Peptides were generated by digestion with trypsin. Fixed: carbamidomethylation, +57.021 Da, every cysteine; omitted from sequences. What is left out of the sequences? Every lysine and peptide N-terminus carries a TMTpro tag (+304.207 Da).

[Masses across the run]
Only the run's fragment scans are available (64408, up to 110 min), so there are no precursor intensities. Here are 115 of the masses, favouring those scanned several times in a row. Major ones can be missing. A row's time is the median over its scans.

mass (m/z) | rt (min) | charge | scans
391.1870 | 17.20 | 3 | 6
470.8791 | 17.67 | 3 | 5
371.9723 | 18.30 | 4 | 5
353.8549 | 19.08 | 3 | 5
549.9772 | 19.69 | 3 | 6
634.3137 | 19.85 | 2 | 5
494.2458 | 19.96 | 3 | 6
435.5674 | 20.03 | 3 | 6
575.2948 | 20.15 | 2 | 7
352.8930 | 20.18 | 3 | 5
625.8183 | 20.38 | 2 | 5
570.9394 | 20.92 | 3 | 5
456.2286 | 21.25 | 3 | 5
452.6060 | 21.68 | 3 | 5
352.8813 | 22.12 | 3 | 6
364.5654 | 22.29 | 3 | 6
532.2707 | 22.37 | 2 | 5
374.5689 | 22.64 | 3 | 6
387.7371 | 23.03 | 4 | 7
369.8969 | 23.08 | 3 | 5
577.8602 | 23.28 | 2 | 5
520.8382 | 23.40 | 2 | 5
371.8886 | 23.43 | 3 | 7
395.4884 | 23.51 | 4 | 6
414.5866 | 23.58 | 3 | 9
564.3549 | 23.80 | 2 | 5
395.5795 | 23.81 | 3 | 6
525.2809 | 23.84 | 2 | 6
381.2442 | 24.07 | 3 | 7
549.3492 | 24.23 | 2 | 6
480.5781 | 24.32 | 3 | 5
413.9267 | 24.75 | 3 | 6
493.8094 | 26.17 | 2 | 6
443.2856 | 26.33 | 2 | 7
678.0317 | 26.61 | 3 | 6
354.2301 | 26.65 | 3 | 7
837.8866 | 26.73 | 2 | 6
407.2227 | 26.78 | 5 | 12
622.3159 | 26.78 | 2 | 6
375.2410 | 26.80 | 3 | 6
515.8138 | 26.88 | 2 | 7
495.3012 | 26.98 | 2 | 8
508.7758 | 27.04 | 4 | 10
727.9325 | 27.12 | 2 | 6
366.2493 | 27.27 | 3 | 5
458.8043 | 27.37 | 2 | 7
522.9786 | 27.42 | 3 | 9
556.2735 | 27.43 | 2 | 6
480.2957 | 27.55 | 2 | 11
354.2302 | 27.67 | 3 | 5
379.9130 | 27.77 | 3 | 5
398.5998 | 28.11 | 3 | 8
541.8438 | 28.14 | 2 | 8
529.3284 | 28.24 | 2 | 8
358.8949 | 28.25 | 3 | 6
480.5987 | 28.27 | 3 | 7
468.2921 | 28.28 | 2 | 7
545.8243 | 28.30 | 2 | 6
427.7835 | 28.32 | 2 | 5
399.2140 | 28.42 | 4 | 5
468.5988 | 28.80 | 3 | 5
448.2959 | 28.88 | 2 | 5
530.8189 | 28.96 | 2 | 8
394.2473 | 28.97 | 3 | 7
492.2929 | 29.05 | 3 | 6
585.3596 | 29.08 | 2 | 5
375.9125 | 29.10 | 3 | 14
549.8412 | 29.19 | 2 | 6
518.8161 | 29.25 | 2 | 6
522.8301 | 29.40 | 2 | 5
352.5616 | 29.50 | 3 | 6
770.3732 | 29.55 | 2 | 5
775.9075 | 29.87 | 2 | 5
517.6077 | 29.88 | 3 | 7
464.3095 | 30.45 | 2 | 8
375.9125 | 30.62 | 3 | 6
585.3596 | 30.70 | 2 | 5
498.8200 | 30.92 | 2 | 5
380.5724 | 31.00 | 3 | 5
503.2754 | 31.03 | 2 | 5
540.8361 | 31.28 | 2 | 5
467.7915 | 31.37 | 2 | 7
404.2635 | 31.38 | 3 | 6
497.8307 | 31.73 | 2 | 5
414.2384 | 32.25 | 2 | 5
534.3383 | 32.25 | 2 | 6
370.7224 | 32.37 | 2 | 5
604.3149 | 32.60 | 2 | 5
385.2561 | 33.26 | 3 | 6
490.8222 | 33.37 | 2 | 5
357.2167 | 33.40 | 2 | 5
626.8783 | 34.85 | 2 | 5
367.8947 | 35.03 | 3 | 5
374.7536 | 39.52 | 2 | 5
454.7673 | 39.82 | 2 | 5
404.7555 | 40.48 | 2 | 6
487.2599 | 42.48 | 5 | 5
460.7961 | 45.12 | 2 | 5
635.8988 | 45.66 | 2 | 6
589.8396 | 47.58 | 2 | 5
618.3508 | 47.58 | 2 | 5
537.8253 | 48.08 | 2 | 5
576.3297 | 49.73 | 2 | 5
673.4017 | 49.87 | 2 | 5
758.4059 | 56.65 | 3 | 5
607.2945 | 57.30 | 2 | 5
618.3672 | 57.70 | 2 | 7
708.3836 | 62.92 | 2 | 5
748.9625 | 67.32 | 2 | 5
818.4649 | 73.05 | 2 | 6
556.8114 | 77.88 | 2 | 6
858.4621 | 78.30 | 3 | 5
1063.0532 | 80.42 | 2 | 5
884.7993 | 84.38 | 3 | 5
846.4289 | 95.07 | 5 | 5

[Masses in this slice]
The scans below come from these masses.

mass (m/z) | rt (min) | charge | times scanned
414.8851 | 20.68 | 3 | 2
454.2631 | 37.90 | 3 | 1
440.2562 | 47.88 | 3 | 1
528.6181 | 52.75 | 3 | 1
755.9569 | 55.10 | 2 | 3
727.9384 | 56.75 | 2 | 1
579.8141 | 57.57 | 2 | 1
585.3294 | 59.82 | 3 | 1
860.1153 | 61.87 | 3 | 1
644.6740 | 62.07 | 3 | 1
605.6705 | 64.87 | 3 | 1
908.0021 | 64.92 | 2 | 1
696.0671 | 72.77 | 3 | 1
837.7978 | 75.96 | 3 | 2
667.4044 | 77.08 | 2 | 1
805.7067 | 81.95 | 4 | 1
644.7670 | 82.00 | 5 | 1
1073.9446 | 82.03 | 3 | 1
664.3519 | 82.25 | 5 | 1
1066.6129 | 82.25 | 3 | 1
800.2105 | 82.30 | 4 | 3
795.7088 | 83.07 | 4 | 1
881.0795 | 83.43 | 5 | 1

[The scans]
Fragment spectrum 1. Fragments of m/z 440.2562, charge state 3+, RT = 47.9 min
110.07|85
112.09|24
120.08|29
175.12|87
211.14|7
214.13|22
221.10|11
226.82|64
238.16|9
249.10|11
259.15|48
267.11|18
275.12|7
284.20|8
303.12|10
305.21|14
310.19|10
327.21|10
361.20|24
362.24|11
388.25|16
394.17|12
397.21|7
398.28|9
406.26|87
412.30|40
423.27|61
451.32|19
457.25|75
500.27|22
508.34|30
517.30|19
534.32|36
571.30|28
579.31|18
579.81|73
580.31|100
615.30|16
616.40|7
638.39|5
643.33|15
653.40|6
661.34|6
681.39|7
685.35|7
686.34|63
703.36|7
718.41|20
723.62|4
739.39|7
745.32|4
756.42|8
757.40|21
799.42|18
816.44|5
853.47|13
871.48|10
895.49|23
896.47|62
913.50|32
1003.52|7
Possible peptides:
* TPIADRWR [almost certain]
Marked peaks:
110.07|85 [n/a]
112.09|24 [imm. R-NH3]
120.08|29 [n/a]
175.12|87 [y1+]
211.14|7 [n/a]
214.13|22 [n/a]
221.10|11 [n/a]
226.82|64 [n/a]
238.16|9 [n/a]
249.10|11 [n/a]
259.15|48 [y3++]
267.11|18 [n/a]
275.12|7 [n/a]
284.20|8 [n/a]
303.12|10 [n/a]
305.21|14 [tag ion]
310.19|10 [n/a]
327.21|10 [n/a]
361.20|24 [y2+]
362.24|11 [n/a]
388.25|16 [n/a]
394.17|12 [n/a]
397.21|7 [internal PIAD]
398.28|9 [n/a]
406.26|87 [b1+]
412.30|40 [n/a]
423.27|61 [n/a]
451.32|19 [n/a]
457.25|75 [y7++]
500.27|22 [y3-NH3+]
508.34|30 [n/a]
517.30|19 [y3+]
534.32|36 [n/a]
571.30|28 [n/a]
579.31|18 [n/a]
579.81|73 [n/a]
580.31|100 [n/a]
615.30|16 [y4-NH3+]
616.40|7 [b3+]
638.39|5 [n/a]
643.33|15 [n/a]
653.40|6 [n/a]
661.34|6 [n/a]
681.39|7 [n/a]
685.35|7 [y5-H2O+]
686.34|63 [y5-NH3+]
703.36|7 [y5+]
718.41|20 [n/a]
723.62|4 [n/a]
739.39|7 [internal PIADRW]
745.32|4 [n/a]
756.42|8 [n/a]
757.40|21 [n/a]
799.42|18 [y6-NH3+]
816.44|5 [y6+]
853.47|13 [n/a]
871.48|10 [n/a]
895.49|23 [y7-H2O+]
896.47|62 [y7-NH3+]
913.50|32 [y7+]
1003.52|7 [n/a]

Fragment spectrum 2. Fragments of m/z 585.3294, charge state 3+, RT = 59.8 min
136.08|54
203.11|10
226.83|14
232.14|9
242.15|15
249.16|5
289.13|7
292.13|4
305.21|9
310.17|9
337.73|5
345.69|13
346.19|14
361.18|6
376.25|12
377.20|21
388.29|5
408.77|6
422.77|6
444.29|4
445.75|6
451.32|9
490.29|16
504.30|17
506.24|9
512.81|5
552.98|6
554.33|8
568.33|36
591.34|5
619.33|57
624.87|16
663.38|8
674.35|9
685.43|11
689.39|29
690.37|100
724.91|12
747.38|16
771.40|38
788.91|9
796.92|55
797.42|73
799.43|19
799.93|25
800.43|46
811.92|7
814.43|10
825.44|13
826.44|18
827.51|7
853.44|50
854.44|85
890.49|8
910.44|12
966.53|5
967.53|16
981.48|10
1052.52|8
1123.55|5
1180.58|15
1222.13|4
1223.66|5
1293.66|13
Possible peptides:
* RIGAAAYQLEAMR [almost certain]
Marked peaks:
136.08|54 [imm. Y]
203.11|10 [n/a]
226.83|14 [n/a]
232.14|9 [n/a]
242.15|15 [internal IGA]
249.16|5 [n/a]
289.13|7 [y2-NH3+]
292.13|4 [n/a]
305.21|9 [tag ion]
310.17|9 [n/a]
337.73|5 [n/a]
345.69|13 [n/a]
346.19|14 [n/a]
361.18|6 [n/a]
376.25|12 [n/a]
377.20|21 [y3+]
388.29|5 [n/a]
408.77|6 [n/a]
422.77|6 [b6++]
444.29|4 [n/a]
445.75|6 [n/a]
451.32|9 [n/a]
490.29|16 [n/a]
504.30|17 [b7++]
506.24|9 [y4+]
512.81|5 [n/a]
552.98|6 [n/a]
554.33|8 [n/a]
568.33|36 [b8++]
591.34|5 [n/a]
619.33|57 [n/a]
624.87|16 [b9++]
663.38|8 [n/a]
674.35|9 [n/a]
685.43|11 [b4-NH3+]
689.39|29 [b10++]
690.37|100 [n/a]
724.91|12 [b11++]
747.38|16 [y6+]
771.40|38 [n/a]
788.91|9 [n/a]
796.92|55 [n/a]
797.42|73 [n/a]
799.43|19 [n/a]
799.93|25 [n/a]
800.43|46 [n/a]
811.92|7 [n/a]
814.43|10 [n/a]
825.44|13 [n/a]
826.44|18 [n/a]
827.51|7 [b6-NH3+]
853.44|50 [n/a]
854.44|85 [n/a]
890.49|8 [n/a]
910.44|12 [y7+]
966.53|5 [n/a]
967.53|16 [n/a]
981.48|10 [y8+]
1052.52|8 [y9+]
1123.55|5 [y10+]
1180.58|15 [y11+]
1222.13|4 [n/a]
1223.66|5 [n/a]
1293.66|13 [y12+]

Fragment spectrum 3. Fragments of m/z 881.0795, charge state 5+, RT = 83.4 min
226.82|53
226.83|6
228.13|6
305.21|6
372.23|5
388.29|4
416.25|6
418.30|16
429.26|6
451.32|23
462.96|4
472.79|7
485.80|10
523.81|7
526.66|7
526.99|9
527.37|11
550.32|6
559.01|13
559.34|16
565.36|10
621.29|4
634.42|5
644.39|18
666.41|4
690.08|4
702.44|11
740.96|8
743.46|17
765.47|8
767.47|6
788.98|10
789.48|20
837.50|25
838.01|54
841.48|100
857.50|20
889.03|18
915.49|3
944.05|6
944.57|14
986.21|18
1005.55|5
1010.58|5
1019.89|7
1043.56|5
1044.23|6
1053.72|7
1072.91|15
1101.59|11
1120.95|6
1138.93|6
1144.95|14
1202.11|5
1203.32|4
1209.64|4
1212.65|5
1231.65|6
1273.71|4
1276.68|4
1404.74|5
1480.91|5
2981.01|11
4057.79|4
Possible peptides:
* LPEVNLESSATPTGREPDFGIEEVVIRPTPVTTNK [highly likely]
Marked peaks:
226.82|53 [n/a]
226.83|6 [n/a]
228.13|6 [n/a]
305.21|6 [tag ion]
372.23|5 [n/a]
388.29|4 [n/a]
416.25|6 [n/a]
418.30|16 [b1+]
429.26|6 [n/a]
451.32|23 [y1+]
462.96|4 [n/a]
472.79|7 [n/a]
485.80|10 [n/a]
523.81|7 [y7-H2O++]
526.66|7 [n/a]
526.99|9 [n/a]
527.37|11 [n/a]
550.32|6 [n/a]
559.01|13 [n/a]
559.34|16 [n/a]
565.36|10 [y2+]
621.29|4 [n/a]
634.42|5 [n/a]
644.39|18 [b3+]
666.41|4 [y3+]
690.08|4 [n/a]
702.44|11 [n/a]
740.96|8 [n/a]
743.46|17 [b4+]
765.47|8 [y11++]
767.47|6 [y4+]
788.98|10 [n/a]
789.48|20 [n/a]
837.50|25 [n/a]
838.01|54 [n/a]
841.48|100 [n/a]
857.50|20 [b5+]
889.03|18 [n/a]
915.49|3 [n/a]
944.05|6 [y14++]
944.57|14 [n/a]
986.21|18 [y24+++]
1005.55|5 [n/a]
1010.58|5 [n/a]
1019.89|7 [y25+++]
1043.56|5 [y26+++]
1044.23|6 [n/a]
1053.72|7 [n/a]
1072.91|15 [n/a]
1101.59|11 [y28+++]
1120.95|6 [n/a]
1138.93|6 [n/a]
1144.95|14 [n/a]
1202.11|5 [n/a]
1203.32|4 [n/a]
1209.64|4 [n/a]
1212.65|5 [n/a]
1231.65|6 [n/a]
1273.71|4 [b9+]
1276.68|4 [n/a]
1404.74|5 [n/a]
1480.91|5 [n/a]
2981.01|11 [n/a]
4057.79|4 [n/a]

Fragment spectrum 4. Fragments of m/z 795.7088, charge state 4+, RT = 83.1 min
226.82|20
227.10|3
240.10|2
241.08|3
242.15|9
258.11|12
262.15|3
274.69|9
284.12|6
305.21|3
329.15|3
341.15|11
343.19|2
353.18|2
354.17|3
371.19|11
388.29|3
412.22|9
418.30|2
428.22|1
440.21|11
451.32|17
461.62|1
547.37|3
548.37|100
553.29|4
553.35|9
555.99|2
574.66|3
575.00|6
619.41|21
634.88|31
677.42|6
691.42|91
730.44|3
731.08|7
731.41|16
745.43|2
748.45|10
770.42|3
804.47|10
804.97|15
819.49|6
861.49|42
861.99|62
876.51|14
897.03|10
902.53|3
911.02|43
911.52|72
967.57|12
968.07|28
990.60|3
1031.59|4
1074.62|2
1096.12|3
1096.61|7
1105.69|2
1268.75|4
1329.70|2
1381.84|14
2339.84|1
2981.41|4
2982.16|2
Possible peptides:
* TKD(-h2o)GIYLPEGGVIQEIGAEAPK [about even]
* T(-h2o)KDGIYLPEGGVIQEIGAEAPK [about even]
Positional isomers that this scan does not fully resolve.
Marked peaks for the first candidate:
226.82|20 [n/a]
227.10|3 [internal PE]
240.10|2 [internal QE-H2O]
241.08|3 [n/a]
242.15|9 [internal IQ]
258.11|12 [internal QE]
262.15|3 [n/a]
274.69|9 [y2++]
284.12|6 [internal PEG]
305.21|3 [tag ion]
329.15|3 [internal GAEA]
341.15|11 [internal PEGG]
343.19|2 [n/a]
353.18|2 [internal IQE-H2O]
354.17|3 [n/a]
371.19|11 [internal IQE]
388.29|3 [n/a]
412.22|9 [n/a]
418.30|2 [n/a]
428.22|1 [internal QEIG]
440.21|11 [internal PEGGV]
451.32|17 [y1+]
461.62|1 [n/a]
547.37|3 [n/a]
548.37|100 [y2+]
553.29|4 [internal PEGGVI]
553.35|9 [b5++]
555.99|2 [n/a]
574.66|3 [n/a]
575.00|6 [n/a]
619.41|21 [y3+]
634.88|31 [b6++]
677.42|6 [n/a]
691.42|91 [b7++]
730.44|3 [y4-H2O+]
731.08|7 [n/a]
731.41|16 [n/a]
745.43|2 [n/a]
748.45|10 [y4+]
770.42|3 [n/a]
804.47|10 [b9++]
804.97|15 [b9++ isotope]
819.49|6 [y5+]
861.49|42 [b11++]
861.99|62 [b11++ isotope]
876.51|14 [y6+]
897.03|10 [n/a]
902.53|3 [n/a]
911.02|43 [b12++]
911.52|72 [b12++ isotope]
967.57|12 [b13++]
968.07|28 [b13++ isotope]
990.60|3 [n/a]
1031.59|4 [b14++]
1074.62|2 [n/a]
1096.12|3 [b15++]
1096.61|7 [n/a]
1105.69|2 [b5+]
1268.75|4 [b6+]
1329.70|2 [n/a]
1381.84|14 [b7+]
2339.84|1 [n/a]
2981.41|4 [n/a]
2982.16|2 [n/a]

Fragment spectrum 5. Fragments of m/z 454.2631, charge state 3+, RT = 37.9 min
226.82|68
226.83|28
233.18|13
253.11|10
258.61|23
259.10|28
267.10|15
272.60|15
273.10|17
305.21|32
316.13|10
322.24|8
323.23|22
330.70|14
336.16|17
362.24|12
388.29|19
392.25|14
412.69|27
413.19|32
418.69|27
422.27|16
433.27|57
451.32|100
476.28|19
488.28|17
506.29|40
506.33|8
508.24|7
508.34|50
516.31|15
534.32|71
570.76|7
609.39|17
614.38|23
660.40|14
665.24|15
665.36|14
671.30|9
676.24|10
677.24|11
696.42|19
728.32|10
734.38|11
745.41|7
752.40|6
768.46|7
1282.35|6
Possible peptides:
* QTMSTGK [almost certain]
Marked peaks:
226.82|68 [n/a]
226.83|28 [n/a]
233.18|13 [n/a]
253.11|10 [n/a]
258.61|23 [n/a]
259.10|28 [n/a]
267.10|15 [n/a]
272.60|15 [n/a]
273.10|17 [n/a]
305.21|32 [tag ion]
316.13|10 [n/a]
322.24|8 [n/a]
323.23|22 [n/a]
330.70|14 [n/a]
336.16|17 [n/a]
362.24|12 [n/a]
388.29|19 [n/a]
392.25|14 [n/a]
412.69|27 [n/a]
413.19|32 [n/a]
418.69|27 [n/a]
422.27|16 [n/a]
433.27|57 [b1+]
451.32|100 [y1+]
476.28|19 [n/a]
488.28|17 [n/a]
506.29|40 [n/a]
506.33|8 [a2+]
508.24|7 [n/a]
508.34|50 [y2+]
516.31|15 [b2-H2O+]
534.32|71 [b2+]
570.76|7 [n/a]
609.39|17 [y3+]
614.38|23 [n/a]
660.40|14 [n/a]
665.24|15 [n/a]
665.36|14 [b3+]
671.30|9 [n/a]
676.24|10 [n/a]
677.24|11 [n/a]
696.42|19 [y4+]
728.32|10 [n/a]
734.38|11 [b4-H2O+]
745.41|7 [n/a]
752.40|6 [n/a]
768.46|7 [n/a]
1282.35|6 [n/a]

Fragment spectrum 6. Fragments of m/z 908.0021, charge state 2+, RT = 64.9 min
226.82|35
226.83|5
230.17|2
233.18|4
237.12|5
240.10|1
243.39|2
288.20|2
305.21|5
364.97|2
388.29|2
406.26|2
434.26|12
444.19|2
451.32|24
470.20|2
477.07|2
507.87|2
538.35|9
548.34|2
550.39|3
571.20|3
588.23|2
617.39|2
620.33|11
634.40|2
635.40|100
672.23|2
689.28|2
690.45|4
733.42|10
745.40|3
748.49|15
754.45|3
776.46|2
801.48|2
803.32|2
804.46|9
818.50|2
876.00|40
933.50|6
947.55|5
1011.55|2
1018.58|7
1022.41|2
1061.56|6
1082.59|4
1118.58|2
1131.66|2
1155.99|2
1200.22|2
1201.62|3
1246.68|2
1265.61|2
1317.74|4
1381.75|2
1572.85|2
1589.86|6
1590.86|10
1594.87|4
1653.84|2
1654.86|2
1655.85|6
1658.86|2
Possible peptides:
* EWLAEQGM(ox)VK [almost certain]
Marked peaks:
226.82|35 [n/a]
226.83|5 [n/a]
230.17|2 [n/a]
233.18|4 [n/a]
237.12|5 [n/a]
240.10|1 [n/a]
243.39|2 [n/a]
288.20|2 [n/a]
305.21|5 [tag ion]
364.97|2 [n/a]
388.29|2 [n/a]
406.26|2 [a1+]
434.26|12 [b1+]
444.19|2 [n/a]
451.32|24 [y1+]
470.20|2 [n/a]
477.07|2 [n/a]
507.87|2 [n/a]
538.35|9 [n/a]
548.34|2 [n/a]
550.39|3 [y2+]
571.20|3 [n/a]
588.23|2 [n/a]
617.39|2 [n/a]
620.33|11 [b2+]
634.40|2 [n/a]
635.40|100 [n/a]
672.23|2 [n/a]
689.28|2 [n/a]
690.45|4 [y4-CH4SO+]
733.42|10 [b3+]
745.40|3 [n/a]
748.49|15 [n/a]
754.45|3 [y4+]
776.46|2 [a4+]
801.48|2 [n/a]
803.32|2 [n/a]
804.46|9 [b4+]
818.50|2 [n/a]
876.00|40 [precursor-CH4SO++]
933.50|6 [b5+]
947.55|5 [y6-CH4SO+]
1011.55|2 [y6+]
1018.58|7 [y7-CH4SO+]
1022.41|2 [n/a]
1061.56|6 [b6+]
1082.59|4 [y7+]
1118.58|2 [b7+]
1131.66|2 [n/a]
1155.99|2 [n/a]
1200.22|2 [n/a]
1201.62|3 [b8-CH4SO+]
1246.68|2 [n/a]
1265.61|2 [b8+]
1317.74|4 [y9-CH4SO+]
1381.75|2 [y9+]
1572.85|2 [n/a]
1589.86|6 [n/a]
1590.86|10 [n/a]
1594.87|4 [n/a]
1653.84|2 [n/a]
1654.86|2 [n/a]
1655.85|6 [n/a]
1658.86|2 [n/a]

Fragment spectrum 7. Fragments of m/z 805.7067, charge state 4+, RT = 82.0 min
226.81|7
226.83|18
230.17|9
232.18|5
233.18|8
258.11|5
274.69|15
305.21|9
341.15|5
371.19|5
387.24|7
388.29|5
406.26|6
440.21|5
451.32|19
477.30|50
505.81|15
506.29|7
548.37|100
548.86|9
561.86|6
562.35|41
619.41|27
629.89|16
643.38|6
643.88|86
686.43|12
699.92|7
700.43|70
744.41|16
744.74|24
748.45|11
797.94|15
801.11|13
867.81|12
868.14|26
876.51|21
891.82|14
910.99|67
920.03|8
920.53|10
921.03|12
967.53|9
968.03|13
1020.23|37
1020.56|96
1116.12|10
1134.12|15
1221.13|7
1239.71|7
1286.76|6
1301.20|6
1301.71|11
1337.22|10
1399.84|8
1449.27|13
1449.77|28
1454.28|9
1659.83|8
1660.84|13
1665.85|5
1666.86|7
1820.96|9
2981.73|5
Possible peptides:
* TKDGIYLPEGGVIQEIGAEAPK with a sodium ion in place of a proton (+21.982 Da) (unlocalised) [highly likely]
Marked peaks:
226.81|7 [n/a]
226.83|18 [n/a]
230.17|9 [n/a]
232.18|5 [n/a]
233.18|8 [n/a]
258.11|5 [internal GAE]
274.69|15 [y2++]
305.21|9 [tag ion]
341.15|5 [internal PEGG]
371.19|5 [internal IGAE]
387.24|7 [n/a]
388.29|5 [n/a]
406.26|6 [b1+]
440.21|5 [internal PEGGV]
451.32|19 [y1+]
477.30|50 [b3++]
505.81|15 [b4++]
506.29|7 [n/a]
548.37|100 [y2+]
548.86|9 [n/a]
561.86|6 [n/a]
562.35|41 [b5++]
619.41|27 [y3+]
629.89|16 [n/a]
643.38|6 [n/a]
643.88|86 [b6++]
686.43|12 [n/a]
699.92|7 [n/a]
700.43|70 [b7++]
744.41|16 [n/a]
744.74|24 [n/a]
748.45|11 [y4+]
797.94|15 [y13++]
801.11|13 [n/a]
867.81|12 [n/a]
868.14|26 [n/a]
876.51|21 [y6+]
891.82|14 [n/a]
910.99|67 [y15++]
920.03|8 [b12++]
920.53|10 [b12++ isotope]
921.03|12 [b12++ 2nd isotope]
967.53|9 [y16++]
968.03|13 [y16++ isotope]
1020.23|37 [n/a]
1020.56|96 [n/a]
1116.12|10 [b15++]
1134.12|15 [y19++]
1221.13|7 [n/a]
1239.71|7 [n/a]
1286.76|6 [b6+]
1301.20|6 [b19++]
1301.71|11 [b19++ isotope]
1337.22|10 [n/a]
1399.84|8 [b7+]
1449.27|13 [n/a]
1449.77|28 [n/a]
1454.28|9 [n/a]
1659.83|8 [n/a]
1660.84|13 [n/a]
1665.85|5 [n/a]
1666.86|7 [n/a]
1820.96|9 [y15+]
2981.73|5 [n/a]

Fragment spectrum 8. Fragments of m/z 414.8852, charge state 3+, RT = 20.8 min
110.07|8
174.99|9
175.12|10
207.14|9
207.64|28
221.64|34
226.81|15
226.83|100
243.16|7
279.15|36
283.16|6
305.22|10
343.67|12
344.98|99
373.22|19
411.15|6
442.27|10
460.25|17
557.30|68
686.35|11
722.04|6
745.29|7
Possible peptides:
* HDEPSPTR [almost certain]
Marked peaks:
110.07|8 [imm. H]
174.99|9 [n/a]
175.12|10 [y1+]
207.14|9 [n/a]
207.64|28 [n/a]
221.64|34 [b1++]
226.81|15 [n/a]
226.83|100 [n/a]
243.16|7 [n/a]
279.15|36 [b2++]
283.16|6 [n/a]
305.22|10 [tag ion]
343.67|12 [b3++]
344.98|99 [n/a]
373.22|19 [y3+]
411.15|6 [n/a]
442.27|10 [b1+]
460.25|17 [y4+]
557.30|68 [b2+]
686.35|11 [b3+]
722.04|6 [n/a]
745.29|7 [n/a]

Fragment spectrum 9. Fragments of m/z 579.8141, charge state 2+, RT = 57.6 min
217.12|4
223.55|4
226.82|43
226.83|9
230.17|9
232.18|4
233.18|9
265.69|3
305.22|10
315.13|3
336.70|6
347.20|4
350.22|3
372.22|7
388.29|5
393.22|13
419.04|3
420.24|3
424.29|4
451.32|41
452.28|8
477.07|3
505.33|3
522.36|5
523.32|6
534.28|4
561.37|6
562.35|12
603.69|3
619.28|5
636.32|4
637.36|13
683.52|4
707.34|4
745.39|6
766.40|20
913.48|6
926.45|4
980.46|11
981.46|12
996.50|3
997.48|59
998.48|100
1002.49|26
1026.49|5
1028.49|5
Possible peptides:
* FANEFAR [almost certain]
Marked peaks:
217.12|4 [n/a]
223.55|4 [n/a]
226.82|43 [n/a]
226.83|9 [n/a]
230.17|9 [n/a]
232.18|4 [n/a]
233.18|9 [n/a]
265.69|3 [n/a]
305.22|10 [tag ion]
315.13|3 [n/a]
336.70|6 [n/a]
347.20|4 [n/a]
350.22|3 [n/a]
372.22|7 [n/a]
388.29|5 [n/a]
393.22|13 [y3+]
419.04|3 [n/a]
420.24|3 [n/a]
424.29|4 [a1+]
451.32|41 [n/a]
452.28|8 [b1+]
477.07|3 [n/a]
505.33|3 [n/a]
522.36|5 [n/a]
523.32|6 [b2+]
534.28|4 [n/a]
561.37|6 [n/a]
562.35|12 [n/a]
603.69|3 [n/a]
619.28|5 [y5-NH3+]
636.32|4 [n/a]
637.36|13 [b3+]
683.52|4 [n/a]
707.34|4 [y6+]
745.39|6 [n/a]
766.40|20 [b4+]
913.48|6 [b5+]
926.45|4 [n/a]
980.46|11 [n/a]
981.46|12 [n/a]
996.50|3 [n/a]
997.48|59 [n/a]
998.48|100 [n/a]
1002.49|26 [n/a]
1026.49|5 [n/a]
1028.49|5 [n/a]

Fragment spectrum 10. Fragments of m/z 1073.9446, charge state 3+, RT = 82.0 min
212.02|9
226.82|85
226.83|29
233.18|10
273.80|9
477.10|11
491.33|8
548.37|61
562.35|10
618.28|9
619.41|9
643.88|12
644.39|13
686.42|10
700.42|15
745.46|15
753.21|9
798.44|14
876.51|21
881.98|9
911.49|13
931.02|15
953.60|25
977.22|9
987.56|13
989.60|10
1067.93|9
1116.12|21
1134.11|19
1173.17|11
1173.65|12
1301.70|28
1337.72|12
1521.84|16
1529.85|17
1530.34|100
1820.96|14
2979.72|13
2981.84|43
Possible peptides:
* TKDGIYLPEGGVIQEIGAEAPK with a sodium ion in place of a proton (+21.982 Da) (unlocalised) [about even]
Marked peaks:
212.02|9 [n/a]
226.82|85 [n/a]
226.83|29 [n/a]
233.18|10 [n/a]
273.80|9 [n/a]
477.10|11 [n/a]
491.33|8 [n/a]
548.37|61 [y2+]
562.35|10 [b5++]
618.28|9 [n/a]
619.41|9 [y3+]
643.88|12 [b6++]
644.39|13 [b6++ isotope]
686.42|10 [n/a]
700.42|15 [b7++]
745.46|15 [n/a]
753.21|9 [n/a]
798.44|14 [n/a]
876.51|21 [y6+]
881.98|9 [n/a]
911.49|13 [n/a]
931.02|15 [b12++]
953.60|25 [b3+]
977.22|9 [n/a]
987.56|13 [b13++]
989.60|10 [y7+]
1067.93|9 [precursor-H2O+++]
1116.12|21 [b15++]
1134.11|19 [y19++]
1173.17|11 [n/a]
1173.65|12 [n/a]
1301.70|28 [n/a]
1337.72|12 [n/a]
1521.84|16 [n/a]
1529.85|17 [n/a]
1530.34|100 [n/a]
1820.96|14 [y15+]
2979.72|13 [n/a]
2981.84|43 [n/a]

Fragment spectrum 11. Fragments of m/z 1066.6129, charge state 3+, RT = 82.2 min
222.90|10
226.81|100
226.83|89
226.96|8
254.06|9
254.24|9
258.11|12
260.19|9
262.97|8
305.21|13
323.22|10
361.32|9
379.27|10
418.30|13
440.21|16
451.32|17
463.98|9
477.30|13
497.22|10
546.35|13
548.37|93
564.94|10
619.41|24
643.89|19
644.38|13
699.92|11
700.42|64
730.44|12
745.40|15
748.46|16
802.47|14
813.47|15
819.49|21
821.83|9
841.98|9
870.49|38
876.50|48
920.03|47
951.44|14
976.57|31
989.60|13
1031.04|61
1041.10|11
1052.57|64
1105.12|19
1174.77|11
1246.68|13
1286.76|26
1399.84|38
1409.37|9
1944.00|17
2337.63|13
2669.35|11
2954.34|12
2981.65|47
Compared with scan 7, this peptide measures about 21.98 Da lighter. Recurring here: scan 7's b7+, b7++, b12++, y1+, y2+, y3+, y4+ and y6+. Moved by the same mass, divided by the ion's charge: that scan's b15++ to 1105.12.
Possible peptides:
* TKDGIYLPEGGVIQEIGAEAPK [almost certain]
Marked peaks:
222.90|10 [n/a]
226.81|100 [n/a]
226.83|89 [n/a]
226.96|8 [n/a]
254.06|9 [n/a]
254.24|9 [n/a]
258.11|12 [internal QE]
260.19|9 [n/a]
262.97|8 [n/a]
305.21|13 [tag ion]
323.22|10 [n/a]
361.32|9 [n/a]
379.27|10 [n/a]
418.30|13 [n/a]
440.21|16 [internal PEGGV]
451.32|17 [y1+]
463.98|9 [n/a]
477.30|13 [b3++]
497.22|10 [n/a]
546.35|13 [n/a]
548.37|93 [y2+]
564.94|10 [n/a]
619.41|24 [y3+]
643.89|19 [b6++]
644.38|13 [n/a]
699.92|11 [n/a]
700.42|64 [b7++]
730.44|12 [y4-H2O+]
745.40|15 [n/a]
748.46|16 [y4+]
802.47|14 [n/a]
813.47|15 [b9++]
819.49|21 [y5+]
821.83|9 [n/a]
841.98|9 [b10++]
870.49|38 [b11++]
876.50|48 [y6+]
920.03|47 [b12++]
951.44|14 [n/a]
976.57|31 [b13++]
989.60|13 [y7+]
1031.04|61 [n/a]
1041.10|11 [n/a]
1052.57|64 [n/a]
1105.12|19 [b15++]
1174.77|11 [n/a]
1246.68|13 [y9+]
1286.76|26 [b6+]
1399.84|38 [b7+]
1409.37|9 [n/a]
1944.00|17 [n/a]
2337.63|13 [n/a]
2669.35|11 [n/a]
2954.34|12 [n/a]
2981.65|47 [n/a]

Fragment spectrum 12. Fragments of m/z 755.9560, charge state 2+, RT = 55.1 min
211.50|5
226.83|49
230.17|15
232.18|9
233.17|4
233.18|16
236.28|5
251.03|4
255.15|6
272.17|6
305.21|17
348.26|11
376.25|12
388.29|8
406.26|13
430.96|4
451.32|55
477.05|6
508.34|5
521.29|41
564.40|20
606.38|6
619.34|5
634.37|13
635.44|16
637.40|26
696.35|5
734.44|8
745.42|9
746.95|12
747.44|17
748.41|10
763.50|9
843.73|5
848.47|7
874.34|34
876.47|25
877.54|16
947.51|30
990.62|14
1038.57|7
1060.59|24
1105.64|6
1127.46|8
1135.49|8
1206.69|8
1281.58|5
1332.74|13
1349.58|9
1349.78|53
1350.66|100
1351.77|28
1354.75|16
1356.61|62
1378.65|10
Possible peptides:
* SLENQALK [about even]
* SELNQALK [less likely]
The peaks leave doubt about the order of one residue pair.
Marked peaks for the first candidate:
211.50|5 [n/a]
226.83|49 [n/a]
230.17|15 [n/a]
232.18|9 [n/a]
233.17|4 [n/a]
233.18|16 [n/a]
236.28|5 [n/a]
251.03|4 [n/a]
255.15|6 [n/a]
272.17|6 [n/a]
305.21|17 [tag ion]
348.26|11 [n/a]
376.25|12 [n/a]
388.29|8 [n/a]
406.26|13 [n/a]
430.96|4 [n/a]
451.32|55 [y1+]
477.05|6 [n/a]
508.34|5 [n/a]
521.29|41 [n/a]
564.40|20 [y2+]
606.38|6 [a3+]
619.34|5 [n/a]
634.37|13 [b3+]
635.44|16 [y3+]
637.40|26 [n/a]
696.35|5 [n/a]
734.44|8 [n/a]
745.42|9 [n/a]
746.95|12 [precursor-H2O++]
747.44|17 [precursor-NH3++]
748.41|10 [b4+]
763.50|9 [y4+]
843.73|5 [n/a]
848.47|7 [a5+]
874.34|34 [n/a]
876.47|25 [b5+]
877.54|16 [y5+]
947.51|30 [b6+]
990.62|14 [n/a]
1038.57|7 [n/a]
1060.59|24 [b7+]
1105.64|6 [n/a]
1127.46|8 [n/a]
1135.49|8 [n/a]
1206.69|8 [n/a]
1281.58|5 [n/a]
1332.74|13 [n/a]
1349.58|9 [n/a]
1349.78|53 [n/a]
1350.66|100 [n/a]
1351.77|28 [n/a]
1354.75|16 [n/a]
1356.61|62 [n/a]
1378.65|10 [n/a]

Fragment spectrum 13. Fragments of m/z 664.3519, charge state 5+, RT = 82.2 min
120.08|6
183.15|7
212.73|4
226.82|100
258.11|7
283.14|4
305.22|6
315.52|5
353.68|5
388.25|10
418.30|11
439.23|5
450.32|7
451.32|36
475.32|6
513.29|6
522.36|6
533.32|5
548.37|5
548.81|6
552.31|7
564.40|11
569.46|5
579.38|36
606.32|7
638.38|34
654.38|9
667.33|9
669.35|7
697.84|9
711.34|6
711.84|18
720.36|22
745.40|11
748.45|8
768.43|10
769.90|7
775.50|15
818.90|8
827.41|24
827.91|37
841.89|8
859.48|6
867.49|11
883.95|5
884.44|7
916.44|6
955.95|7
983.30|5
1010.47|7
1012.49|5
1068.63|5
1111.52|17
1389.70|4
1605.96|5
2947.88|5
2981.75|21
Possible peptides:
* IINGGEHADNNVDIQEFMIQPVGAK [almost certain]
Marked peaks:
120.08|6 [imm. F]
183.15|7 [n/a]
212.73|4 [n/a]
226.82|100 [n/a]
258.11|7 [n/a]
283.14|4 [n/a]
305.22|6 [tag ion]
315.52|5 [n/a]
353.68|5 [n/a]
388.25|10 [y5++]
418.30|11 [b1+]
439.23|5 [n/a]
450.32|7 [n/a]
451.32|36 [y1+]
475.32|6 [n/a]
513.29|6 [b7++]
522.36|6 [y2+]
533.32|5 [n/a]
548.37|5 [n/a]
548.81|6 [b8++]
552.31|7 [n/a]
564.40|11 [n/a]
569.46|5 [n/a]
579.38|36 [y3+]
606.32|7 [b9++]
638.38|34 [n/a]
654.38|9 [n/a]
667.33|9 [n/a]
669.35|7 [n/a]
697.84|9 [n/a]
711.34|6 [n/a]
711.84|18 [b11-NH3++]
720.36|22 [b11++]
745.40|11 [n/a]
748.45|8 [n/a]
768.43|10 [n/a]
769.90|7 [b12++]
775.50|15 [y5+]
818.90|8 [b13-NH3++]
827.41|24 [b13++]
827.91|37 [b13++ isotope]
841.89|8 [n/a]
859.48|6 [n/a]
867.49|11 [n/a]
883.95|5 [b14++]
884.44|7 [n/a]
916.44|6 [n/a]
955.95|7 [n/a]
983.30|5 [n/a]
1010.47|7 [n/a]
1012.49|5 [n/a]
1068.63|5 [n/a]
1111.52|17 [n/a]
1389.70|4 [b23-H2O++]
1605.96|5 [n/a]
2947.88|5 [n/a]
2981.75|21 [n/a]

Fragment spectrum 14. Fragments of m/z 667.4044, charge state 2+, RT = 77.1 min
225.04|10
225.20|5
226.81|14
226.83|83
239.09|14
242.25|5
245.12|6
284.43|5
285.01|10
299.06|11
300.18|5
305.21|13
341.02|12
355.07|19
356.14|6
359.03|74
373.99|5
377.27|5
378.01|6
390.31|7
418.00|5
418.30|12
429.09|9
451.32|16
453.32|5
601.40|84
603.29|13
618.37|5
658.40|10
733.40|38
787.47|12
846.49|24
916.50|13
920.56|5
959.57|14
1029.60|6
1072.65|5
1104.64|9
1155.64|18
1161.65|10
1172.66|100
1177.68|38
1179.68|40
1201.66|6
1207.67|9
Possible peptides:
* IEADLLLSR [almost certain]
Marked peaks:
225.04|10 [n/a]
225.20|5 [n/a]
226.81|14 [n/a]
226.83|83 [n/a]
239.09|14 [n/a]
242.25|5 [n/a]
245.12|6 [y2-NH3+]
284.43|5 [n/a]
285.01|10 [n/a]
299.06|11 [n/a]
300.18|5 [n/a]
305.21|13 [tag ion]
341.02|12 [n/a]
355.07|19 [n/a]
356.14|6 [n/a]
359.03|74 [n/a]
373.99|5 [n/a]
377.27|5 [n/a]
378.01|6 [n/a]
390.31|7 [a1+]
418.00|5 [n/a]
418.30|12 [b1+]
429.09|9 [n/a]
451.32|16 [n/a]
453.32|5 [n/a]
601.40|84 [y5+]
603.29|13 [n/a]
618.37|5 [n/a]
658.40|10 [precursor-H2O++]
733.40|38 [b4+]
787.47|12 [y7+]
846.49|24 [b5+]
916.50|13 [y8+]
920.56|5 [n/a]
959.57|14 [b6+]
1029.60|6 [n/a]
1072.65|5 [b7+]
1104.64|9 [n/a]
1155.64|18 [n/a]
1161.65|10 [n/a]
1172.66|100 [n/a]
1177.68|38 [n/a]
1179.68|40 [n/a]
1201.66|6 [n/a]
1207.67|9 [n/a]

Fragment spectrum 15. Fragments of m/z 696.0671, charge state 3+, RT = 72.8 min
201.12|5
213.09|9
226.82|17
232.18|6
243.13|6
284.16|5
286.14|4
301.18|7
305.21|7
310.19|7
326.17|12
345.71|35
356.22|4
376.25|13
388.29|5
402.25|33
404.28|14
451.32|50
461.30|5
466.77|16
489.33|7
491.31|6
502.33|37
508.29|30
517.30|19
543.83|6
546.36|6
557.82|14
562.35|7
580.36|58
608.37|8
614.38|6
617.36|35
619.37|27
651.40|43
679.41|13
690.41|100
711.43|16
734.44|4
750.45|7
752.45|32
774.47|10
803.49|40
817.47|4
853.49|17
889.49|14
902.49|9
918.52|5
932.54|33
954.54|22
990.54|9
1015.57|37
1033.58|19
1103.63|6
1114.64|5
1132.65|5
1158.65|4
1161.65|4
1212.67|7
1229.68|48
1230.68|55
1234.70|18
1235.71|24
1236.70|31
Possible peptides:
* VSQALETVTTTAEK [almost certain]
Marked peaks:
201.12|5 [internal TV]
213.09|9 [n/a]
226.82|17 [n/a]
232.18|6 [n/a]
243.13|6 [internal LE]
284.16|5 [n/a]
286.14|4 [n/a]
301.18|7 [n/a]
305.21|7 [tag ion]
310.19|7 [n/a]
326.17|12 [n/a]
345.71|35 [n/a]
356.22|4 [n/a]
376.25|13 [n/a]
388.29|5 [n/a]
402.25|33 [n/a]
404.28|14 [b1+]
451.32|50 [y1+]
461.30|5 [n/a]
466.77|16 [n/a]
489.33|7 [n/a]
491.31|6 [b2+]
502.33|37 [n/a]
508.29|30 [n/a]
517.30|19 [n/a]
543.83|6 [n/a]
546.36|6 [n/a]
557.82|14 [n/a]
562.35|7 [y2-H2O+]
580.36|58 [y2+]
608.37|8 [n/a]
614.38|6 [n/a]
617.36|35 [n/a]
619.37|27 [b3+]
651.40|43 [y3+]
679.41|13 [n/a]
690.41|100 [b4+]
711.43|16 [n/a]
734.44|4 [y4-H2O+]
750.45|7 [n/a]
752.45|32 [y4+]
774.47|10 [n/a]
803.49|40 [b5+]
817.47|4 [n/a]
853.49|17 [y5+]
889.49|14 [n/a]
902.49|9 [n/a]
918.52|5 [n/a]
932.54|33 [b6+]
954.54|22 [y6+]
990.54|9 [n/a]
1015.57|37 [b7-H2O+]
1033.58|19 [b7+]
1103.63|6 [n/a]
1114.64|5 [b8-H2O+]
1132.65|5 [b8+]
1158.65|4 [n/a]
1161.65|4 [n/a]
1212.67|7 [n/a]
1229.68|48 [n/a]
1230.68|55 [n/a]
1234.70|18 [n/a]
1235.71|24 [n/a]
1236.70|31 [n/a]
Another precursor seems to contribute: ALGIDDTLIR [z=2] - 489.33 b2+, 502.33 y4+, 546.36 b3+, 617.36 y5+, 774.47 b5+, 889.49 b6+, 902.49 y8+, 990.54 b7+, 1103.63 b8+

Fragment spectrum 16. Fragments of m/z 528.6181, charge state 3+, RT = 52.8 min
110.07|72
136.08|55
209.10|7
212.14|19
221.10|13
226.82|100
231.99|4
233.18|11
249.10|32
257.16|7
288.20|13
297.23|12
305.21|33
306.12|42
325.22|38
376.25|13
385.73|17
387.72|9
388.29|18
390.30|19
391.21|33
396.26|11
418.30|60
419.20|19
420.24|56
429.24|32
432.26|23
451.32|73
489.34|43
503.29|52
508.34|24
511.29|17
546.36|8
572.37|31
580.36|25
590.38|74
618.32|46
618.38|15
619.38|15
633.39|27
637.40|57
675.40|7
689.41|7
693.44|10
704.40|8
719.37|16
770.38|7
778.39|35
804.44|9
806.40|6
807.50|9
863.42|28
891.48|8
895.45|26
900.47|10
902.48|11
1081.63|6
Possible peptides:
* IATMGSTDAASVR [almost certain]
Marked peaks:
110.07|72 [n/a]
136.08|55 [n/a]
209.10|7 [n/a]
212.14|19 [n/a]
221.10|13 [n/a]
226.82|100 [n/a]
231.99|4 [n/a]
233.18|11 [n/a]
249.10|32 [n/a]
257.16|7 [y2-NH3+]
288.20|13 [n/a]
297.23|12 [n/a]
305.21|33 [tag ion]
306.12|42 [n/a]
325.22|38 [n/a]
376.25|13 [n/a]
385.73|17 [n/a]
387.72|9 [n/a]
388.29|18 [n/a]
390.30|19 [a1+]
391.21|33 [n/a]
396.26|11 [n/a]
418.30|60 [b1+]
419.20|19 [n/a]
420.24|56 [n/a]
429.24|32 [n/a]
432.26|23 [y4+]
451.32|73 [n/a]
489.34|43 [b2+]
503.29|52 [y5+]
508.34|24 [n/a]
511.29|17 [n/a]
546.36|8 [n/a]
572.37|31 [b3-H2O+]
580.36|25 [n/a]
590.38|74 [b3+]
618.32|46 [y6+]
618.38|15 [n/a]
619.38|15 [n/a]
633.39|27 [n/a]
637.40|57 [n/a]
675.40|7 [n/a]
689.41|7 [n/a]
693.44|10 [n/a]
704.40|8 [n/a]
719.37|16 [y7+]
770.38|7 [n/a]
778.39|35 [n/a]
804.44|9 [n/a]
806.40|6 [y8+]
807.50|9 [n/a]
863.42|28 [y9+]
891.48|8 [n/a]
895.45|26 [n/a]
900.47|10 [n/a]
902.48|11 [n/a]
1081.63|6 [n/a]

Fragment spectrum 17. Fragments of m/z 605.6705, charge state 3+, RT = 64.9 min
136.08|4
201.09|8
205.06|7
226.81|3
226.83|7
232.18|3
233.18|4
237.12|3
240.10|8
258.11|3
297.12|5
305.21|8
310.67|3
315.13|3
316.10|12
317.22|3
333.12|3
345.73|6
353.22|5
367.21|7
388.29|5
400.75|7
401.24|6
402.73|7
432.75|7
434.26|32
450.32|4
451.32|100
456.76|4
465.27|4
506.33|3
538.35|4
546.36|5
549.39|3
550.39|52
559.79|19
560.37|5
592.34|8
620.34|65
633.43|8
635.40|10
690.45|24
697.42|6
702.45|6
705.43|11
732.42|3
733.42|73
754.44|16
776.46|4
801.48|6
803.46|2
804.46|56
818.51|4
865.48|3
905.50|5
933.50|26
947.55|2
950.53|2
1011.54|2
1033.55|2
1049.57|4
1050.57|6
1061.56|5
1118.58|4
Same neutral mass as scan 6, in a different charge state and at about the same time. Shared peaks include that scan's b4+, b5+, b6+, b7+, y1+, y2+, y4+ and y6+.
Possible peptides:
* EWLAEQGM(ox)VK [almost certain]
Marked peaks:
136.08|4 [n/a]
201.09|8 [internal AE]
205.06|7 [internal GM(ox)]
226.81|3 [n/a]
226.83|7 [n/a]
232.18|3 [n/a]
233.18|4 [n/a]
237.12|3 [n/a]
240.10|8 [internal EQ-H2O]
258.11|3 [internal EQ]
297.12|5 [internal EQG-H2O]
305.21|8 [tag ion]
310.67|3 [n/a]
315.13|3 [internal EQG]
316.10|12 [n/a]
317.22|3 [n/a]
333.12|3 [internal QGM(ox)]
345.73|6 [n/a]
353.22|5 [n/a]
367.21|7 [n/a]
388.29|5 [n/a]
400.75|7 [n/a]
401.24|6 [n/a]
402.73|7 [n/a]
432.75|7 [n/a]
434.26|32 [b1+]
450.32|4 [n/a]
451.32|100 [y1+]
456.76|4 [n/a]
465.27|4 [n/a]
506.33|3 [n/a]
538.35|4 [n/a]
546.36|5 [n/a]
549.39|3 [n/a]
550.39|52 [y2+]
559.79|19 [n/a]
560.37|5 [n/a]
592.34|8 [a2+]
620.34|65 [b2+]
633.43|8 [y3-CH4SO+]
635.40|10 [n/a]
690.45|24 [y4-CH4SO+]
697.42|6 [y3+]
702.45|6 [n/a]
705.43|11 [a3+]
732.42|3 [n/a]
733.42|73 [b3+]
754.44|16 [y4+]
776.46|4 [a4+]
801.48|6 [n/a]
803.46|2 [n/a]
804.46|56 [b4+]
818.51|4 [y5-CH4SO+]
865.48|3 [y5-NH3+]
905.50|5 [a5+]
933.50|26 [b5+]
947.55|2 [y6-CH4SO+]
950.53|2 [n/a]
1011.54|2 [y6+]
1033.55|2 [n/a]
1049.57|4 [n/a]
1050.57|6 [n/a]
1061.56|5 [b6+]
1118.58|4 [b7+]

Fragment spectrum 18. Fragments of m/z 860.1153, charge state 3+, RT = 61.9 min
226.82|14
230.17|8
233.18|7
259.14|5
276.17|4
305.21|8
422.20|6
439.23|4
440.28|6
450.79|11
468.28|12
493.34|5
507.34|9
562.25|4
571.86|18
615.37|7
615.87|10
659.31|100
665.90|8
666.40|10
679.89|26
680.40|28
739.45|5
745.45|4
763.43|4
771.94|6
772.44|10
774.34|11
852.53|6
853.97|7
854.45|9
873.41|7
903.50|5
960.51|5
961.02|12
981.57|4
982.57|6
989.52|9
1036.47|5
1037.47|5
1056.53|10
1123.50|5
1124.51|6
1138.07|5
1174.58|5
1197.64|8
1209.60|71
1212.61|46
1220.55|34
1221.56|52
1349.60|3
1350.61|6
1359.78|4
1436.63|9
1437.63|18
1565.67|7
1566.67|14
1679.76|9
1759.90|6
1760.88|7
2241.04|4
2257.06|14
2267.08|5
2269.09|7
Possible peptides:
* YKIESEPSYVDGYYTR [almost certain]
Marked peaks:
226.82|14 [n/a]
230.17|8 [n/a]
233.18|7 [n/a]
259.14|5 [y2-NH3+]
276.17|4 [y2+]
305.21|8 [tag ion]
422.20|6 [y3-NH3+]
439.23|4 [y3+]
440.28|6 [a1+]
450.79|11 [b2++]
468.28|12 [b1+]
493.34|5 [n/a]
507.34|9 [b3++]
562.25|4 [y9++]
571.86|18 [b4++]
615.37|7 [b5++]
615.87|10 [b5++ isotope]
659.31|100 [y5+]
665.90|8 [n/a]
666.40|10 [n/a]
679.89|26 [b6++]
680.40|28 [b6++ isotope]
739.45|5 [n/a]
745.45|4 [n/a]
763.43|4 [n/a]
771.94|6 [b8++]
772.44|10 [b8++ isotope]
774.34|11 [y6+]
852.53|6 [n/a]
853.97|7 [n/a]
854.45|9 [precursor-NH3+++]
873.41|7 [y7+]
903.50|5 [n/a]
960.51|5 [b11++]
961.02|12 [n/a]
981.57|4 [n/a]
982.57|6 [n/a]
989.52|9 [n/a]
1036.47|5 [y8+]
1037.47|5 [y8+ isotope]
1056.53|10 [n/a]
1123.50|5 [y9+]
1124.51|6 [y9+ isotope]
1138.07|5 [n/a]
1174.58|5 [n/a]
1197.64|8 [n/a]
1209.60|71 [n/a]
1212.61|46 [n/a]
1220.55|34 [y10+]
1221.56|52 [y10+ isotope]
1349.60|3 [y11+]
1350.61|6 [n/a]
1359.78|4 [n/a]
1436.63|9 [y12+]
1437.63|18 [n/a]
1565.67|7 [y13+]
1566.67|14 [n/a]
1679.76|9 [n/a]
1759.90|6 [n/a]
1760.88|7 [n/a]
2241.04|4 [n/a]
2257.06|14 [n/a]
2267.08|5 [n/a]
2269.09|7 [n/a]

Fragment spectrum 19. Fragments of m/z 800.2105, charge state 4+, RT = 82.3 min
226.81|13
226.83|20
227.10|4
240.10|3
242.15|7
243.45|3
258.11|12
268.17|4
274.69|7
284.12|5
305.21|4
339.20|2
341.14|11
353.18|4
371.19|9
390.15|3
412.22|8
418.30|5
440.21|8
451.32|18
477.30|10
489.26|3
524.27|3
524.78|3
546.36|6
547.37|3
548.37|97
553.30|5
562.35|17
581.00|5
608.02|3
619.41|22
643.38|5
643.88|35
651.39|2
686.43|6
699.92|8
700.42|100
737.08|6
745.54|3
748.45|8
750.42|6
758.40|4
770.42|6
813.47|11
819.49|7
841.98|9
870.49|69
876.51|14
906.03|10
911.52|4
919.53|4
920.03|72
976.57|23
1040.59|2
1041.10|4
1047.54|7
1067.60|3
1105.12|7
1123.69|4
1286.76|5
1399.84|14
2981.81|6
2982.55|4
The same neutral mass as scan 11, at another charge and at about the same time. The peaks in common include that scan's b13++, b15++, y1+, y2+, y3+, y4+, y5+ and y6+.
Possible peptides:
* TKDGIYLPEGGVIQEIGAEAPK [almost certain]
Marked peaks:
226.81|13 [n/a]
226.83|20 [n/a]
227.10|4 [internal PE]
240.10|3 [internal QE-H2O]
242.15|7 [internal IQ]
243.45|3 [n/a]
258.11|12 [internal QE]
268.17|4 [n/a]
274.69|7 [y2++]
284.12|5 [internal PEG]
305.21|4 [tag ion]
339.20|2 [n/a]
341.14|11 [internal PEGG]
353.18|4 [internal IQE-H2O]
371.19|9 [internal IQE]
390.15|3 [n/a]
412.22|8 [n/a]
418.30|5 [n/a]
440.21|8 [internal PEGGV]
451.32|18 [y1+]
477.30|10 [b3++]
489.26|3 [n/a]
524.27|3 [n/a]
524.78|3 [n/a]
546.36|6 [n/a]
547.37|3 [n/a]
548.37|97 [y2+]
553.30|5 [internal PEGGVI]
562.35|17 [b5++]
581.00|5 [n/a]
608.02|3 [n/a]
619.41|22 [y3+]
643.38|5 [n/a]
643.88|35 [b6++]
651.39|2 [n/a]
686.43|6 [n/a]
699.92|8 [n/a]
700.42|100 [b7++]
737.08|6 [n/a]
745.54|3 [n/a]
748.45|8 [y4+]
750.42|6 [n/a]
758.40|4 [n/a]
770.42|6 [n/a]
813.47|11 [b9++]
819.49|7 [y5+]
841.98|9 [b10++]
870.49|69 [b11++]
876.51|14 [y6+]
906.03|10 [n/a]
911.52|4 [b12-NH3++]
919.53|4 [n/a]
920.03|72 [b12++]
976.57|23 [b13++]
1040.59|2 [b14++]
1041.10|4 [b14++ isotope]
1047.54|7 [n/a]
1067.60|3 [n/a]
1105.12|7 [b15++]
1123.69|4 [b5+]
1286.76|5 [b6+]
1399.84|14 [b7+]
2981.81|6 [n/a]
2982.55|4 [n/a]

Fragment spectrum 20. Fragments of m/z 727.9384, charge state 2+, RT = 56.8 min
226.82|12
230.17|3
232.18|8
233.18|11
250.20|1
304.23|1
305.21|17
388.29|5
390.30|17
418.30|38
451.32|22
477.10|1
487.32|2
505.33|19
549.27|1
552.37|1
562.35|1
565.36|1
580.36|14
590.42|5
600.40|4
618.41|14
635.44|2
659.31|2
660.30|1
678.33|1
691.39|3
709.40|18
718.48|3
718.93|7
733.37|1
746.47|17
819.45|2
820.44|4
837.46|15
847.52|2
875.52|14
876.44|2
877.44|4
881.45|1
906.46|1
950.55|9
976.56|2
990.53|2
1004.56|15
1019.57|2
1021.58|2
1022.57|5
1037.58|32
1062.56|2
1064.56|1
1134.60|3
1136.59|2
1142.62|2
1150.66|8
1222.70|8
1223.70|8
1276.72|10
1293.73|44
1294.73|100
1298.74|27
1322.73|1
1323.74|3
Possible peptides:
* ISLQEEK [almost certain]
Marked peaks:
226.82|12 [n/a]
230.17|3 [n/a]
232.18|8 [n/a]
233.18|11 [n/a]
250.20|1 [n/a]
304.23|1 [n/a]
305.21|17 [tag ion]
388.29|5 [n/a]
390.30|17 [a1+]
418.30|38 [b1+]
451.32|22 [y1+]
477.10|1 [n/a]
487.32|2 [b2-H2O+]
505.33|19 [b2+]
549.27|1 [n/a]
552.37|1 [n/a]
562.35|1 [y2-H2O+]
565.36|1 [n/a]
580.36|14 [y2+]
590.42|5 [a3+]
600.40|4 [b3-H2O+]
618.41|14 [b3+]
635.44|2 [n/a]
659.31|2 [n/a]
660.30|1 [n/a]
678.33|1 [n/a]
691.39|3 [y3-H2O+]
709.40|18 [y3+]
718.48|3 [a4+]
718.93|7 [precursor-H2O++]
733.37|1 [n/a]
746.47|17 [b4+]
819.45|2 [y4-H2O+]
820.44|4 [y4-NH3+]
837.46|15 [y4+]
847.52|2 [a5+]
875.52|14 [b5+]
876.44|2 [n/a]
877.44|4 [n/a]
881.45|1 [n/a]
906.46|1 [n/a]
950.55|9 [y5+]
976.56|2 [a6+]
990.53|2 [n/a]
1004.56|15 [b6+]
1019.57|2 [y6-H2O+]
1021.58|2 [n/a]
1022.57|5 [n/a]
1037.58|32 [y6+]
1062.56|2 [n/a]
1064.56|1 [n/a]
1134.60|3 [n/a]
1136.59|2 [n/a]
1142.62|2 [n/a]
1150.66|8 [n/a]
1222.70|8 [n/a]
1223.70|8 [n/a]
1276.72|10 [n/a]
1293.73|44 [n/a]
1294.73|100 [n/a]
1298.74|27 [n/a]
1322.73|1 [n/a]
1323.74|3 [n/a]

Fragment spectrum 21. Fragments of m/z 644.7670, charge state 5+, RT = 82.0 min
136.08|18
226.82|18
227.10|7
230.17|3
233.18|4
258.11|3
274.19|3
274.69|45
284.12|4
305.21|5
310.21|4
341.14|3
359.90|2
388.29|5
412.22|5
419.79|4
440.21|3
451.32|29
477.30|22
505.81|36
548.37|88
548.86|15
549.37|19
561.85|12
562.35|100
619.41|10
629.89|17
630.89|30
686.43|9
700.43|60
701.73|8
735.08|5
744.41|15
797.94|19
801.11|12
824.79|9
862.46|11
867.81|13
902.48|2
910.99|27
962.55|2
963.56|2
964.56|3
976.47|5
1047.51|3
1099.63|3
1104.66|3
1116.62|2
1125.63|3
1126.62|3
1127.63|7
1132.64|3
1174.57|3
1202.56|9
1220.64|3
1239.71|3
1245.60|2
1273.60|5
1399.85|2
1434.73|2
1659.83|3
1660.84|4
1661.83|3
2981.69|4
Possible peptides:
* TKDGIYLPEGGVIQEIGAEAPK + a sodium ion in place of a proton (+21.982 Da) (site open) [about even]
Marked peaks:
136.08|18 [imm. Y]
226.82|18 [n/a]
227.10|7 [internal PE]
230.17|3 [n/a]
233.18|4 [n/a]
258.11|3 [internal GAE]
274.19|3 [n/a]
274.69|45 [y2++]
284.12|4 [internal PEG]
305.21|5 [tag ion]
310.21|4 [y3++]
341.14|3 [internal PEGG]
359.90|2 [n/a]
388.29|5 [n/a]
412.22|5 [n/a]
419.79|4 [b2++]
440.21|3 [internal PEGGV]
451.32|29 [y1+]
477.30|22 [b3++]
505.81|36 [b4++]
548.37|88 [y2+]
548.86|15 [n/a]
549.37|19 [n/a]
561.85|12 [n/a]
562.35|100 [b5++]
619.41|10 [y3+]
629.89|17 [n/a]
630.89|30 [n/a]
686.43|9 [n/a]
700.43|60 [b7++]
701.73|8 [n/a]
735.08|5 [n/a]
744.41|15 [n/a]
797.94|19 [y13++]
801.11|12 [n/a]
824.79|9 [n/a]
862.46|11 [y14++]
867.81|13 [n/a]
902.48|2 [y15-NH3++]
910.99|27 [y15++]
962.55|2 [n/a]
963.56|2 [n/a]
964.56|3 [n/a]
976.47|5 [n/a]
1047.51|3 [n/a]
1099.63|3 [n/a]
1104.66|3 [n/a]
1116.62|2 [n/a]
1125.63|3 [n/a]
1126.62|3 [n/a]
1127.63|7 [n/a]
1132.64|3 [n/a]
1174.57|3 [n/a]
1202.56|9 [n/a]
1220.64|3 [n/a]
1239.71|3 [n/a]
1245.60|2 [n/a]
1273.60|5 [n/a]
1399.85|2 [b7+]
1434.73|2 [n/a]
1659.83|3 [n/a]
1660.84|4 [n/a]
1661.83|3 [n/a]
2981.69|4 [n/a]

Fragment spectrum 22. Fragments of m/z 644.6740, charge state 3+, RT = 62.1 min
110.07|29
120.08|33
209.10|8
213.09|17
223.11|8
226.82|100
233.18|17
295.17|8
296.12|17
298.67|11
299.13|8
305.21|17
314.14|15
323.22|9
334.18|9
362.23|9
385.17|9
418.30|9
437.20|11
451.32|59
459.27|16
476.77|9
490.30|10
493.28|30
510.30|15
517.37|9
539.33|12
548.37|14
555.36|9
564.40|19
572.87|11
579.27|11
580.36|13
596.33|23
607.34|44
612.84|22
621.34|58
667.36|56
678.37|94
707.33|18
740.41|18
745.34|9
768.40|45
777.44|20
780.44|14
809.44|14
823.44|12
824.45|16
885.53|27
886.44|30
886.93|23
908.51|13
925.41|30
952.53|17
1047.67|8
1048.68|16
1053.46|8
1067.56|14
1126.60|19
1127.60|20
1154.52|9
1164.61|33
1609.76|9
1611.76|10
Possible peptides:
* GMQFPDTAIAHANVR [almost certain]
Marked peaks:
110.07|29 [imm. H]
120.08|33 [imm. F]
209.10|8 [n/a]
213.09|17 [n/a]
223.11|8 [n/a]
226.82|100 [n/a]
233.18|17 [n/a]
295.17|8 [n/a]
296.12|17 [internal PDT-H2O]
298.67|11 [y5++]
299.13|8 [n/a]
305.21|17 [tag ion]
314.14|15 [internal PDT]
323.22|9 [n/a]
334.18|9 [y6++]
362.23|9 [b1+]
385.17|9 [internal PDTA]
418.30|9 [n/a]
437.20|11 [n/a]
451.32|59 [n/a]
459.27|16 [y4+]
476.77|9 [y9++]
490.30|10 [n/a]
493.28|30 [b2+]
510.30|15 [n/a]
517.37|9 [n/a]
539.33|12 [n/a]
548.37|14 [n/a]
555.36|9 [n/a]
564.40|19 [n/a]
572.87|11 [n/a]
579.27|11 [n/a]
580.36|13 [n/a]
596.33|23 [y5+]
607.34|44 [n/a]
612.84|22 [n/a]
621.34|58 [b3+]
667.36|56 [y6+]
678.37|94 [n/a]
707.33|18 [n/a]
740.41|18 [a4+]
745.34|9 [n/a]
768.40|45 [b4+]
777.44|20 [n/a]
780.44|14 [y7+]
809.44|14 [n/a]
823.44|12 [n/a]
824.45|16 [n/a]
885.53|27 [n/a]
886.44|30 [n/a]
886.93|23 [n/a]
908.51|13 [n/a]
925.41|30 [n/a]
952.53|17 [y9+]
1047.67|8 [n/a]
1048.68|16 [n/a]
1053.46|8 [n/a]
1067.56|14 [y10+]
1126.60|19 [n/a]
1127.60|20 [n/a]
1154.52|9 [n/a]
1164.61|33 [y11+]
1609.76|9 [n/a]
1611.76|10 [n/a]

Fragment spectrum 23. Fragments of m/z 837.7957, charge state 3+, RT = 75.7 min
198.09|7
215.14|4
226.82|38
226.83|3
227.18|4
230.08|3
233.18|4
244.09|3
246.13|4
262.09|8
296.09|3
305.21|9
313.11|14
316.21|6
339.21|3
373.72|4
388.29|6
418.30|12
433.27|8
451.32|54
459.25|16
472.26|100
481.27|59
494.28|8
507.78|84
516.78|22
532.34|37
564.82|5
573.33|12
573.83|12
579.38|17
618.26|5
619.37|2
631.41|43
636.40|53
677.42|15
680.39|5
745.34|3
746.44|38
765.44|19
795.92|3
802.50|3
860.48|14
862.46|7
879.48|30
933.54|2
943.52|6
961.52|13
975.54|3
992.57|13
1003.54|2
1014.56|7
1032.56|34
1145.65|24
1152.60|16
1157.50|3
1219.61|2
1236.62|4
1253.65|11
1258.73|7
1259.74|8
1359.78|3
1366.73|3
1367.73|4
Possible peptides:
* GAVVDNTALLTCLNEGQK [almost certain]
Marked peaks:
198.09|7 [n/a]
215.14|4 [internal LT]
226.82|38 [n/a]
226.83|3 [n/a]
227.18|4 [internal LL]
230.08|3 [internal DN]
233.18|4 [n/a]
244.09|3 [internal NE]
246.13|4 [n/a]
262.09|8 [internal TC]
296.09|3 [n/a]
305.21|9 [tag ion]
313.11|14 [n/a]
316.21|6 [n/a]
339.21|3 [n/a]
373.72|4 [n/a]
388.29|6 [n/a]
418.30|12 [n/a]
433.27|8 [b2+]
451.32|54 [y1+]
459.25|16 [n/a]
472.26|100 [n/a]
481.27|59 [n/a]
494.28|8 [n/a]
507.78|84 [n/a]
516.78|22 [n/a]
532.34|37 [b3+]
564.82|5 [n/a]
573.33|12 [n/a]
573.83|12 [n/a]
579.38|17 [y2+]
618.26|5 [n/a]
619.37|2 [y3-NH3+]
631.41|43 [b4+]
636.40|53 [y3+]
677.42|15 [n/a]
680.39|5 [n/a]
745.34|3 [n/a]
746.44|38 [b5+]
765.44|19 [y4+]
795.92|3 [n/a]
802.50|3 [n/a]
860.48|14 [b6+]
862.46|7 [y5-NH3+]
879.48|30 [y5+]
933.54|2 [n/a]
943.52|6 [b7-H2O+]
961.52|13 [b7+]
975.54|3 [y6-NH3+]
992.57|13 [y6+]
1003.54|2 [n/a]
1014.56|7 [b8-H2O+]
1032.56|34 [b8+]
1145.65|24 [b9+]
1152.60|16 [y7+]
1157.50|3 [n/a]
1219.61|2 [n/a]
1236.62|4 [y8-NH3+]
1253.65|11 [y8+]
1258.73|7 [b10+]
1259.74|8 [b10+ isotope]
1359.78|3 [b11+]
1366.73|3 [y9+]
1367.73|4 [y9+ isotope]

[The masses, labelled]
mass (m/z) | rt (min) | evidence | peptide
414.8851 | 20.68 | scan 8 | HDEPSPTR
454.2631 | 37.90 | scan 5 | QTMSTGK
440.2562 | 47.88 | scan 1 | TPIADRWR
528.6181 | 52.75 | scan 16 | IATMGSTDAASVR
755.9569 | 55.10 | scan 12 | SLENQALK (uncertain)
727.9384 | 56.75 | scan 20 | ISLQEEK
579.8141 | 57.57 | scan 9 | FANEFAR
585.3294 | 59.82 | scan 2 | RIGAAAYQLEAMR
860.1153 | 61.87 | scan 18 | YKIESEPSYVDGYYTR
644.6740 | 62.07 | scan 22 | GMQFPDTAIAHANVR
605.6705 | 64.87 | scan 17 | EWLAEQGM(ox)VK
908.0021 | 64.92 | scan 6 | EWLAEQGM(ox)VK
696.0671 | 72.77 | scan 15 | VSQALETVTTTAEK
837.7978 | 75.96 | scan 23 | GAVVDNTALLTCLNEGQK
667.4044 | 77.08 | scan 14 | IEADLLLSR
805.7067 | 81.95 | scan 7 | TKDGIYLPEGGVIQEIGAEAPK with a sodium ion in place of a proton (+21.982 Da); the site is not settled
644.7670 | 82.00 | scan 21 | TKDGIYLPEGGVIQEIGAEAPK, carrying a sodium ion in place of a proton (+21.982 Da) at an undetermined site (only a guess)
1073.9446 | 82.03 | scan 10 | TKDGIYLPEGGVIQEIGAEAPK, carrying a sodium ion in place of a proton (+21.982 Da) at an undetermined site (only a guess)
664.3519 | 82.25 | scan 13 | IINGGEHADNNVDIQEFMIQPVGAK
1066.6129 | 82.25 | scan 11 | TKDGIYLPEGGVIQEIGAEAPK
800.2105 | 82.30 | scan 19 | TKDGIYLPEGGVIQEIGAEAPK
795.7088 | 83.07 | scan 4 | TKD(-h2o)GIYLPEGGVIQEIGAEAPK (site uncertain)
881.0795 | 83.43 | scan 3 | LPEVNLESSATPTGREPDFGIEEVVIRPTPVTTNK